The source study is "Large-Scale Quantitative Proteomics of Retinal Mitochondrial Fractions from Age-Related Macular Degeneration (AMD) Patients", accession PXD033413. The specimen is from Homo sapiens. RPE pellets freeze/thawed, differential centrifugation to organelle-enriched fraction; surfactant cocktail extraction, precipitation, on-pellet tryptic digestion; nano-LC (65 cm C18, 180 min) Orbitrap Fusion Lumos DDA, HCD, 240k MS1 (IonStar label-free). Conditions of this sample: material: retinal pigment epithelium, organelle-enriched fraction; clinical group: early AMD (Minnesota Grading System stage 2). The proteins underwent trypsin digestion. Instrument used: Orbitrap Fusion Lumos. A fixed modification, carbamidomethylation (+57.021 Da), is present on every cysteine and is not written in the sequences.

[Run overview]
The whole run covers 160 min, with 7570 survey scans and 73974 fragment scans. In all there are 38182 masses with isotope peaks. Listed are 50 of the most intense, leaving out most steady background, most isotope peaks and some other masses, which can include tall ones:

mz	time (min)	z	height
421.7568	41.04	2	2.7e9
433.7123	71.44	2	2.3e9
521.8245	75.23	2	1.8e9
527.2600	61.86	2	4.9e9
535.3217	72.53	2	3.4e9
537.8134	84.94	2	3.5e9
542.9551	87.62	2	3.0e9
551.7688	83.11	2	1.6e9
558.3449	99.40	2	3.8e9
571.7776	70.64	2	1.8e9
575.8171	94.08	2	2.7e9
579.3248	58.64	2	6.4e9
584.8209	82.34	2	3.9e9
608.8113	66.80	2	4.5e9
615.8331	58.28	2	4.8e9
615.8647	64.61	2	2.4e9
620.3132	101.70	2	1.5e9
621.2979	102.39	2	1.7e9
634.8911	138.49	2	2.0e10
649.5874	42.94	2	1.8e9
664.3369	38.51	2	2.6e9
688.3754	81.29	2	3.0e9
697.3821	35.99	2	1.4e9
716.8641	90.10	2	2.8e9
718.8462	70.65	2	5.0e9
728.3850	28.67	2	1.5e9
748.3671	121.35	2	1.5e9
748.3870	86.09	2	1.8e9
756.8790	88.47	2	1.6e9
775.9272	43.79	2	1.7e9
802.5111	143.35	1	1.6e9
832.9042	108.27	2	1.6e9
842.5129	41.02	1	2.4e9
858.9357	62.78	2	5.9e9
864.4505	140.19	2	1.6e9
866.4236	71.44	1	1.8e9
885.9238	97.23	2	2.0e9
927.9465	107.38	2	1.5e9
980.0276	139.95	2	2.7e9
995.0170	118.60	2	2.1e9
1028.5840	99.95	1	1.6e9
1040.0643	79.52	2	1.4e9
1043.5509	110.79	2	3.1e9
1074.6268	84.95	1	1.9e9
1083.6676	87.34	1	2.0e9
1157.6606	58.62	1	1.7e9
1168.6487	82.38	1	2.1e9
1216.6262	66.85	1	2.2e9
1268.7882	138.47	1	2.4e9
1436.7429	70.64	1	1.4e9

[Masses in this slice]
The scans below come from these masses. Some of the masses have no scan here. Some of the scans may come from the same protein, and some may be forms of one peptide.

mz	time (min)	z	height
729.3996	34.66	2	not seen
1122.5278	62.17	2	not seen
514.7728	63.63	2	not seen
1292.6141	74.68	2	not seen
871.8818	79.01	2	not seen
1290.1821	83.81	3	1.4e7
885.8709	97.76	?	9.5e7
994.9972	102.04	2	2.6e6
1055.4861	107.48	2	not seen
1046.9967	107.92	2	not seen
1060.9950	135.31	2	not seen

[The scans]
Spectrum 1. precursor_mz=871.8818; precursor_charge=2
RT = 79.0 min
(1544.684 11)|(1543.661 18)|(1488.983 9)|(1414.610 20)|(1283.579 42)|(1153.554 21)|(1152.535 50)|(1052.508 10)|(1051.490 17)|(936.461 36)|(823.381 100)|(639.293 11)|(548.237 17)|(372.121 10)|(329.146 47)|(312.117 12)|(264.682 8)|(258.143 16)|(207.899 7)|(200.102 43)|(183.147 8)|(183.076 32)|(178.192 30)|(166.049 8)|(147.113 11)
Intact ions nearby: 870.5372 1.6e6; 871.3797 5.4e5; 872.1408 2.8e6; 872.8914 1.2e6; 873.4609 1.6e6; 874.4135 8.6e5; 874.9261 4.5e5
Annotation: 147.113 = y1 +K, 639.293 = y5, 823.381 = y7 +PS, 936.461 = y8 +L, 1051.490 = y9 +D, 1152.535 = y10 +T, 1283.579 = y11 +M, 1414.610 = y12 +M, 1543.661 = y13 +E, 200.102 = b2 +AQ, 329.146 = b3 +E, 258.143 = y2-H2O, 183.076 = b2-NH3, 312.117 = b3-NH3, 548.237 = internal PSSFE
Ranking:
#1 AQEMMTDLPSSFEEK (99%)

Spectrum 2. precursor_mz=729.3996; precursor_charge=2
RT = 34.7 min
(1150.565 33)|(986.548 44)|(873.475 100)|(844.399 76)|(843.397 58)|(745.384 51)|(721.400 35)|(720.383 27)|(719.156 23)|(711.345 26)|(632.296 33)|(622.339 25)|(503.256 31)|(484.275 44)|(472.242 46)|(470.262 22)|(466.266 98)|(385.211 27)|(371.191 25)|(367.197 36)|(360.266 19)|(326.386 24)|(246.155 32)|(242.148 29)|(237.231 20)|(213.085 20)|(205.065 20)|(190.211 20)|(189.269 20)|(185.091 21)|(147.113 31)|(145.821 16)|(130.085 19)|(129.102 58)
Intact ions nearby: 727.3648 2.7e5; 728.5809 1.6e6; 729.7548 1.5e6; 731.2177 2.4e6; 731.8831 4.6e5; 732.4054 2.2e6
Annotation: 246.155 = y2 +AR, 503.256 = y4 +QE, 632.296 = y5 +E, 745.384 = y6 +I, 873.475 = y7 +K, 986.548 = y8 +I, 622.339 = y10^2+ +EQ, 472.242 = b4, 720.383 = precursor-H2O^2+, 371.191 = internal EQI
Ranking:
#1 ITEQIKIEQEAR (99%)

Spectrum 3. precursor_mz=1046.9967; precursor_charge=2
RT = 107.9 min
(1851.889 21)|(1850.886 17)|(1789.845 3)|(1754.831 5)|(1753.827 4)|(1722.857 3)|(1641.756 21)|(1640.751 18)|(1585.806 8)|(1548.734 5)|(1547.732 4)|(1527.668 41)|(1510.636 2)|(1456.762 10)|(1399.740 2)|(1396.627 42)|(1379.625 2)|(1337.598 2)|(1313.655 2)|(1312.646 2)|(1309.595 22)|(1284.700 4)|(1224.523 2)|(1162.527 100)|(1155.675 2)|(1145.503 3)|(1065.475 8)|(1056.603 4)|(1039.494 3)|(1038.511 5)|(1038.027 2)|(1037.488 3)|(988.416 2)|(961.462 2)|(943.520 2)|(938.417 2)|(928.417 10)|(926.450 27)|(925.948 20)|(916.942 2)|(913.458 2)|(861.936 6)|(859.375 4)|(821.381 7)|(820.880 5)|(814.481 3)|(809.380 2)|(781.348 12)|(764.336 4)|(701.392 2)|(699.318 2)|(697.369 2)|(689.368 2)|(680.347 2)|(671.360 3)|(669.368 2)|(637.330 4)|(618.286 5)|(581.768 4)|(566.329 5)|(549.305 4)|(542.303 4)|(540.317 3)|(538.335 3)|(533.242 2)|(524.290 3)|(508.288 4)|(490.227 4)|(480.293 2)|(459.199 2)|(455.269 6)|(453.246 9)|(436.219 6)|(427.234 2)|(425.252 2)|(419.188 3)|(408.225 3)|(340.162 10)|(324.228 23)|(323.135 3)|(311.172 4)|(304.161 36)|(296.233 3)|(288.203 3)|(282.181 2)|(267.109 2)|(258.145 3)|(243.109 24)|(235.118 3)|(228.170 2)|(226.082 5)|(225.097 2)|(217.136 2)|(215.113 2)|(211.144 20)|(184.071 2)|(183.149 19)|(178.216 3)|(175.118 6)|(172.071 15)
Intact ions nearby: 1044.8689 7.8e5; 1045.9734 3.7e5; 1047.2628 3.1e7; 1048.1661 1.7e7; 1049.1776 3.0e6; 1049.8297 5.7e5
Annotation: 175.118 = y1 +R, 304.161 = y2 +E, 419.188 = y3 +D, 490.227 = y4 +A, 618.286 = y5 +Q, 781.348 = y6 +Y, 928.417 = y7 +F, 1065.475 = y8 +H, 1162.527 = y9 +P, 581.768 = y9^2+, 1309.595 = y10 +F, 1396.627 = y11 +S, 1527.668 = y12 +M, 764.336 = y12^2+, 1640.751 = y13 +I, 820.880 = y13^2+, 1753.827 = y14 +I, 1850.886 = y15 +P, 925.948 = y15^2+, 961.462 = y16^2+ +A, 172.071 = b2 +NG, 243.109 = b3 +A, 340.162 = b4 +P, 453.246 = b5 +I, 566.329 = b6 +I, 697.369 = b7 +M, 1312.646 = b12, 1789.845 = b16, 1145.503 = y9-NH3, 1510.636 = y12-NH3, 916.942 = y15-H2O^2+, 225.097 = b3-H2O, 226.082 = b3-NH3, 323.135 = b4-NH3, 436.219 = b5-NH3, 549.305 = b6-NH3, 680.347 = b7-NH3, 913.458 = b9-H2O, 215.113 = a3, 425.252 = a5, 538.335 = a6, 183.149 = internal PI-CO, 211.144 = internal PI, 235.118 = internal PH, 282.181 = internal API, 324.228 = internal PII, 455.269 = internal PIIM, 542.303 = internal PIIMS, 689.368 = internal PIIMSF, 821.381 = y13^2+ iso1, 926.450 = y15^2+ iso1, 1313.655 = b12 iso1, 1641.756 = y13 iso1, 1754.831 = y14 iso1, 1851.889 = y15 iso1
Ranking:
#1 NGAPIIMSFPHFYQADER (99%)
Looks chimeric with: SGLLHEGDEVLEINGIEIR (2+), giving 258.145 = b3, 288.203 = y2, 508.288 = b5, 637.330 = b6, 701.392 = y6, 809.380 = b8, 814.481 = y7, 938.417 = b9, 943.520 = y8, 1037.488 = b10, 1056.603 = y9, 1155.675 = y10, 1399.740 = y12, 1456.762 = y13, 1585.806 = y14, 1722.857 = y15

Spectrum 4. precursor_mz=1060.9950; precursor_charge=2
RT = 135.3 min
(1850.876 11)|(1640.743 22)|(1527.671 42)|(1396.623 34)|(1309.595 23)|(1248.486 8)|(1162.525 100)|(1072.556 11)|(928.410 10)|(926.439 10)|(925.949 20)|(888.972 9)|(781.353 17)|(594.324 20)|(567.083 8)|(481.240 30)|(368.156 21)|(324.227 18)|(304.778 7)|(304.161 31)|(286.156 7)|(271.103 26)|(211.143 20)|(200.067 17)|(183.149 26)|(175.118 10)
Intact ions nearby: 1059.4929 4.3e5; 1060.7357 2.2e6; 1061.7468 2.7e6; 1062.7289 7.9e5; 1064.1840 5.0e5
Against scan 3, this peptide measures about 28.00 Da heavier. The peaks in common include scan 3's y7, y9, y10, y11, y12, y13, y15 and y15^2+. Shifted by that mass: scan 3's b2 to 200.067, b3 to 271.103, b4 to 368.156, b5 to 481.240, b6 to 594.324.
Annotation: 175.118 = y1 +R, 304.161 = y2 +E, 781.353 = y6, 928.410 = y7 +F, 1162.525 = y9 +PH, 1309.595 = y10 +F, 1396.623 = y11 +S, 1527.671 = y12 +M, 1640.743 = y13 +I, 1850.876 = y15 +PI, 925.949 = y15^2+, 200.067 = b2 +(+27.99)-NG, 271.103 = b3 +A, 368.156 = b4 +P, 481.240 = b5 +I, 594.324 = b6 +I, 183.149 = internal PI-CO, 211.143 = internal PI, 324.227 = internal PII
Ranking:
#1 (+27.99)-NGAPIIMSFPHFYQADER (90%)

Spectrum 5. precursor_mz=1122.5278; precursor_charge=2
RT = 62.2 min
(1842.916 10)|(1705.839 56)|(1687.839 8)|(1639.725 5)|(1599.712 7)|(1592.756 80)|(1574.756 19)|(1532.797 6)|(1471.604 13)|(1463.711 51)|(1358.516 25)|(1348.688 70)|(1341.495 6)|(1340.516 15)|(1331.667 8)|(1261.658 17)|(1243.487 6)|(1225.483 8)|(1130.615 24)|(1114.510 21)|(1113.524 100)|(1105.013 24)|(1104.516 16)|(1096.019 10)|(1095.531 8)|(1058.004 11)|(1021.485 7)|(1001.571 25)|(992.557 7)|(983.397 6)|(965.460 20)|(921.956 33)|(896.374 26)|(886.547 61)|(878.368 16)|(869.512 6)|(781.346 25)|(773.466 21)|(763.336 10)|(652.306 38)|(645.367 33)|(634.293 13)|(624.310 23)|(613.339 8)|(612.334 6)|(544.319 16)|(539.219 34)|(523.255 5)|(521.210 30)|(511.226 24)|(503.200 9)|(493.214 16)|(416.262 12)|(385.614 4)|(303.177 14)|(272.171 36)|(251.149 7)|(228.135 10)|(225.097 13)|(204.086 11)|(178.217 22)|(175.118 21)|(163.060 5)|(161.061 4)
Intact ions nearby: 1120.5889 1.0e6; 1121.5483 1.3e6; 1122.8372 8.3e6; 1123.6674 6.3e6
Annotation: 175.118 = y1 +R, 303.177 = y2 +Q, 416.262 = y3 +L, 544.319 = y4 +Q, 645.367 = y5 +T, 773.466 = y6 +K, 886.547 = y7 +L, 1001.571 = y8 +D, 1130.615 = y9 +E, 1261.658 = y10 +M, 1348.688 = y11 +S, 1463.711 = y12 +D, 1592.756 = y13 +E, 1705.839 = y14 +L, 1842.916 = y15 +H, 921.956 = y15^2+, 965.460 = y16^2+ +S, 1058.004 = y18^2+ +GQ, 539.219 = b5, 652.306 = b6 +L, 781.346 = b7 +E, 896.374 = b8 +D, 983.397 = b9 +S, 1243.487 = b11 +ME, 1358.516 = b12 +D, 1471.604 = b13 +L, 869.512 = y7-NH3, 1331.667 = y11-NH3, 1574.756 = y13-H2O, 1687.839 = y14-H2O, 521.210 = b5-H2O, 634.293 = b6-H2O, 763.336 = b7-H2O, 878.368 = b8-H2O, 1225.483 = b11-H2O, 1340.516 = b12-H2O, 1341.495 = b12-NH3, 511.226 = a5, 624.310 = a6, 1113.524 = precursor-H2O^2+, 225.097 = internal SH, 251.149 = internal HL
Ranking:
#1 EGQSHLEDSMEDLKTQLQR (99%)

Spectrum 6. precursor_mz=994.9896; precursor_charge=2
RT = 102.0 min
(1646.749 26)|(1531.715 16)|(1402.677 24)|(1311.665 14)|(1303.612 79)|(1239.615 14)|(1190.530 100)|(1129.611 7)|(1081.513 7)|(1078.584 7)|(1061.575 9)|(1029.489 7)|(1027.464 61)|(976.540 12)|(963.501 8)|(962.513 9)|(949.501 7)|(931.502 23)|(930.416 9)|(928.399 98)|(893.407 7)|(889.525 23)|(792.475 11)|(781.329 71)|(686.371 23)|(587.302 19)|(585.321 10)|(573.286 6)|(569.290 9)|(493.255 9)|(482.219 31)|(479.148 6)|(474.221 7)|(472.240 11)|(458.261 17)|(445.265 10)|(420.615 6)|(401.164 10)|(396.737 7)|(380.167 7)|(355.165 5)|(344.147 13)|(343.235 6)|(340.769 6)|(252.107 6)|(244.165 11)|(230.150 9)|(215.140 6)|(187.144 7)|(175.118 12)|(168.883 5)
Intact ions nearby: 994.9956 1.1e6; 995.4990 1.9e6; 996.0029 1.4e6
Annotation: 175.118 = y1 +R, 482.219 = y3 +FC, 781.329 = y6 +PSD, 928.399 = y7 +F, 1027.464 = y8 +V, 1190.530 = y9 +Y, 1303.612 = y10 +L, 1402.677 = y11 +V, 1531.715 = y12 +E, 1646.749 = y13 +D, 215.140 = b2 +IT, 343.235 = b3 +K, 458.261 = b4 +D, 587.302 = b5 +E, 686.371 = b6 +V, 962.513 = b8 +LY, 1061.575 = b9 +V, 569.290 = b5-H2O, 187.144 = a2, 230.150 = internal TK, 344.147 = internal DEV, 472.240 = internal KDEV, 474.221 = internal TKDE
Ranking:
#1 ITKDEVLYVFPSDFCR (99%)

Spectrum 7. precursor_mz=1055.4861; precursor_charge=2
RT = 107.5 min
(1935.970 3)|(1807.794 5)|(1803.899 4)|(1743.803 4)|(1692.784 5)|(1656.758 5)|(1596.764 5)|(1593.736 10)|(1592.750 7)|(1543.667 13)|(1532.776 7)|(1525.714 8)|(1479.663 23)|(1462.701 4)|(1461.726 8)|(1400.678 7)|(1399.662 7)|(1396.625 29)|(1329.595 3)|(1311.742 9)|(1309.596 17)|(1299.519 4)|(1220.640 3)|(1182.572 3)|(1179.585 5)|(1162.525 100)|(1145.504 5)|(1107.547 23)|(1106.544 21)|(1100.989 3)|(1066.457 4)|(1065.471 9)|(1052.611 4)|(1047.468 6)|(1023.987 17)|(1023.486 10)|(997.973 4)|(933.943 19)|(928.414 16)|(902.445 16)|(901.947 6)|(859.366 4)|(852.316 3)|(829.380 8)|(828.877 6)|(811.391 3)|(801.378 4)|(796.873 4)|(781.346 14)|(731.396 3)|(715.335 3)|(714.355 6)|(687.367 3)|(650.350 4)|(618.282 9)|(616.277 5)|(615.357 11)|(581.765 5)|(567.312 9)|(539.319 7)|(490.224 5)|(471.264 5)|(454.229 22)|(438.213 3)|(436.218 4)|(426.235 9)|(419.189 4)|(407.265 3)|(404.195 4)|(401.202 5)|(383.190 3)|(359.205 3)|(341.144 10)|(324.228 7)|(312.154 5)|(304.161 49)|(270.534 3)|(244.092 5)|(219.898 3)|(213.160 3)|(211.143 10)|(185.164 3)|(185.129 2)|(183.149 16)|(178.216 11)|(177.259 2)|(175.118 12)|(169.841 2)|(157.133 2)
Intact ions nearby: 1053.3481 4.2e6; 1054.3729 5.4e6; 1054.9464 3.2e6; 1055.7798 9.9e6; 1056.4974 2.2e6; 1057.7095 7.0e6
Against scan 3, this peptide measures about 16.98 Da heavier. Shared peaks include that scan's y5, y6, y7, y8, y9, y9^2+, y10 and y11. Moved by the same mass: scan 3's b7 to 714.355.
Annotation: 175.118 = y1 +R, 304.161 = y2 +E, 419.189 = y3 +D, 490.224 = y4 +A, 618.282 = y5 +Q, 781.346 = y6 +Y, 928.414 = y7 +F, 1065.471 = y8 +H, 1162.525 = y9 +P, 581.765 = y9^2+, 1309.596 = y10 +F, 1396.625 = y11 +S, 1543.667 = y12 +M(+15.99), 1656.758 = y13 +I, 828.877 = y13^2+, 933.943 = y15^2+ +PI, 997.973 = y17^2+ +GA, 244.092 = b3 +N(+0.98)GA, 341.144 = b4 +P, 454.229 = b5 +I, 567.312 = b6 +I, 714.355 = b7 +M(+15.99), 801.378 = b8 +S, 1047.468 = y8-H2O, 1145.504 = y9-NH3, 1479.663 = y12-CH4SO, 1592.750 = y13-CH4SO, 796.873 = y13-CH4SO^2+, 901.947 = y15-CH4SO^2+, 436.218 = b5-H2O, 650.350 = b7-CH4SO, 426.235 = a5, 539.319 = a6, 1023.486 = precursor-CH4SO^2+, 183.149 = internal PI-CO, 211.143 = internal PI, 324.228 = internal PII, 471.264 = internal PIIM(+15.99), 829.380 = y13^2+ iso1, 1023.987 = precursor-CH4SO^2+ iso1
Ranking:
#1 N(+0.98)GAPIIM(+15.99)SFPHFYQADER (99%)

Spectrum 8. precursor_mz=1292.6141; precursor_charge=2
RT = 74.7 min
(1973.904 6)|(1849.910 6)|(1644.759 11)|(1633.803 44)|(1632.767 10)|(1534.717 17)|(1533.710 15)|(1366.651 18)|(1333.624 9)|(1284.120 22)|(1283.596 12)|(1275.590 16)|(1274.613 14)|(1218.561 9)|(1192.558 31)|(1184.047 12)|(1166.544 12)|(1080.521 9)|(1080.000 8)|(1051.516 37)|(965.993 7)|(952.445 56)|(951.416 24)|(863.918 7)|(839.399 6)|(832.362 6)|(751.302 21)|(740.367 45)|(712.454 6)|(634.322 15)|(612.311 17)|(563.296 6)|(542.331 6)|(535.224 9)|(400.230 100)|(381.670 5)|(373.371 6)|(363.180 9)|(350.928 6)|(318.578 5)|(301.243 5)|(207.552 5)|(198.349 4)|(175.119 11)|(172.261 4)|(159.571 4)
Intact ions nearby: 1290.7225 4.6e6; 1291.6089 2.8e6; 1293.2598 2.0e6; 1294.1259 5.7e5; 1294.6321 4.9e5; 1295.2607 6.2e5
Annotation: 175.119 = y1 +R, 400.230 = y3 +PQ, 612.311 = y5 +PD, 740.367 = y7 +GA, 952.445 = y9 +PD, 1051.516 = y10 +V, 1166.544 = y11 +D, 1366.651 = y13 +SL, 1633.803 = y16 +GPI, 1849.910 = y18 +TD, 1080.000 = y21^2+ +HGD, 1192.558 = y24^2+ +PAG, 563.296 = b6, 951.416 = b10, 1218.561 = b13 +GPI, 1533.710 = b16 +SLD, 1632.767 = b17 +V, 1184.047 = y24-NH3^2+, 1283.596 = precursor-H2O^2+, 1284.120 = precursor-NH3^2+, 363.180 = internal PAGH, 535.224 = internal PAGHGD, 1534.717 = b16 iso1
Ranking:
#1 SLPAGHGDTDGPISLDVPDGAPDPQR (99%)

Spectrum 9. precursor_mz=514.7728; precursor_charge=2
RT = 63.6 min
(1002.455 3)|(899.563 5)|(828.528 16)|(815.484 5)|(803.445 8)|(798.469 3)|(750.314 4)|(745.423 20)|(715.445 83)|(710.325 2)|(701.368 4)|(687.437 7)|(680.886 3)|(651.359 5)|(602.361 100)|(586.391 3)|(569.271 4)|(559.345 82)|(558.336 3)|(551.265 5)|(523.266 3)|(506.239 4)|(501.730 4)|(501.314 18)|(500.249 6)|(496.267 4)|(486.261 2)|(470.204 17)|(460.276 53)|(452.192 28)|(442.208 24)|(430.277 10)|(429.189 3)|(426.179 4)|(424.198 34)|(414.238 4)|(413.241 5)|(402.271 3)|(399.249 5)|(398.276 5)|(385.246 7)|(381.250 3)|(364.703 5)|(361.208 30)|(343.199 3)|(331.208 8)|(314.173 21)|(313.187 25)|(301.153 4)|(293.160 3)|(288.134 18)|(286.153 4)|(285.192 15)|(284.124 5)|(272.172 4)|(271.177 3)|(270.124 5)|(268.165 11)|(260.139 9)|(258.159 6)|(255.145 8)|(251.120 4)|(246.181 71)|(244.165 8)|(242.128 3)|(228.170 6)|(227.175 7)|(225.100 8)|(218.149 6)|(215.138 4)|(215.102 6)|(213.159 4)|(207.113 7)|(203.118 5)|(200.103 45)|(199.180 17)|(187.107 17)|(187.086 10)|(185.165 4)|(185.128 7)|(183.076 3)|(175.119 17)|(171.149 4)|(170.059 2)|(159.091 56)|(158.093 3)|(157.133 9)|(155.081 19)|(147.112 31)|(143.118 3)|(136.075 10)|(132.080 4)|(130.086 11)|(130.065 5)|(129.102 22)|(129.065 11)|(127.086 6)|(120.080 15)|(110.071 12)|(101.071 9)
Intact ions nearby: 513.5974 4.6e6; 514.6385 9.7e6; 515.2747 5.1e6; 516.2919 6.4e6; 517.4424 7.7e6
Annotation: 147.112 = y1 +K, 246.181 = y2 +V, 361.208 = y3 +D, 460.276 = y4 +V, 559.345 = y5 +V, 745.423 = y6 +W, 183.076 = b2 +(-18.01)-EA, 284.124 = b3 +T, 470.204 = b4 +W, 569.271 = b5 +V, 129.102 = y1-H2O, 130.086 = y1-NH3, 228.170 = y2-H2O, 343.199 = y3-H2O, 364.703 = y6-NH3^2+, 452.192 = b4-H2O, 551.265 = b5-H2O, 155.081 = a2, 442.208 = a4, 314.173 = internal VVD, 413.241 = internal VVDV, 500.249 = internal WVVD, 159.091 = W immonium
Ranking:
#1 (-18.01)-EATWVVDVK (70%)

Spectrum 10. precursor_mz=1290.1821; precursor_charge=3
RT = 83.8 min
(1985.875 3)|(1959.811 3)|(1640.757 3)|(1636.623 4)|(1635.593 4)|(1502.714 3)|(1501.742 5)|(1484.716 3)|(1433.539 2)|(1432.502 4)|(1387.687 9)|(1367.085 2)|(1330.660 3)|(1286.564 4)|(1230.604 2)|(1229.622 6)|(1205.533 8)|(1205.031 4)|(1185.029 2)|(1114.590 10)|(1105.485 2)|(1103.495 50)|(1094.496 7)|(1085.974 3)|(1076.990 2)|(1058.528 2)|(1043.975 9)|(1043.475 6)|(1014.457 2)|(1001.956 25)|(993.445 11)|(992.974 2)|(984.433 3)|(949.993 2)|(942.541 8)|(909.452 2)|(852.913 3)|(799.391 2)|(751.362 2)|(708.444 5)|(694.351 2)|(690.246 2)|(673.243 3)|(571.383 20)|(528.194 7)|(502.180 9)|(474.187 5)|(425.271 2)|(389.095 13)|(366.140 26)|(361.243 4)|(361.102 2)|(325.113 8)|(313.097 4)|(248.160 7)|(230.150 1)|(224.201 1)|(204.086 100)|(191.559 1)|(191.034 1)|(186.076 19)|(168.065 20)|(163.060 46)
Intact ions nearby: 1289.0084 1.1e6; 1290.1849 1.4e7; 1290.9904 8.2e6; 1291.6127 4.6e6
Annotation: 248.160 = y2 +TK, 361.243 = y3 +I, 571.383 = y5 +PL, 708.444 = y6 +H, 942.541 = y8 +SF, 1114.590 = y10 +GD, 1229.622 = y11 +D, 1330.660 = y12 +T, 1387.687 = y13 +G, 694.351 = y13^2+, 1501.742 = y14 +N, 751.362 = y14^2+, 230.150 = y2-H2O, 1484.716 = y14-NH3, 799.391 = y15-NH3^2+, 389.095 = b3-NH3, 502.180 = b4-NH3, 673.243 = b6-NH3, 1432.502 = b13-NH3, 168.065 = HexNAc-2H2O oxonium, 186.076 = HexNAc-H2O oxonium, 204.086 = HexNAc oxonium, 366.140 = HexHexNAc oxonium, 528.194 = Hex2HexNAc oxonium, 1185.029 = Y1+Fuc^2+, 1286.564 = Y2+Fuc^2+
Ranking:
#1 CNMINGTDGDSFHPLITK with an N-glycan of about 1849 Da, composition not settled (90%)

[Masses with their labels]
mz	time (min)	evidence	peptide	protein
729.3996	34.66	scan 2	ITEQIKIEQEAR	TMCC2
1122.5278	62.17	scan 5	EGQSHLEDSMEDLKTQLQR	TMCC2
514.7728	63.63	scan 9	(-18.01)-EATWVVDVK (uncertain)	SCP2, if the peptide is right
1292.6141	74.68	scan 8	SLPAGHGDTDGPISLDVPDGAPDPQR	TMCC2
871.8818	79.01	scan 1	AQEMMTDLPSSFEEK	SCP2
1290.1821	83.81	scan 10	CNMINGTDGDSFHPLITK carrying about 1849 Da of N-glycan of unsettled composition	SCARB2
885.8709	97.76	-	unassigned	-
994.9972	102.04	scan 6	ITKDEVLYVFPSDFCR	SCARB2
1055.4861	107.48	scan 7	N(+0.98)GAPIIM(+15.99)SFPHFYQADER	SCARB2
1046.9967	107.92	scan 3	NGAPIIMSFPHFYQADER	SCARB2
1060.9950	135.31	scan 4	(+27.99)-NGAPIIMSFPHFYQADER	SCARB2

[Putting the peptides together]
- Scans 2, 5 and 8: 3 peptides of Transmembrane and coiled-coil domains protein 2 (TMCC2, O75069). These scans cover residues 259-284, 299-310 and 528-546 of its 709 residues.
- Scans 3, 4, 6, 7 and 10: 3 peptides of Lysosome membrane protein 2 (SCARB2, Q14108). These scans cover residues 245-275 and 331-348 of its 478 residues.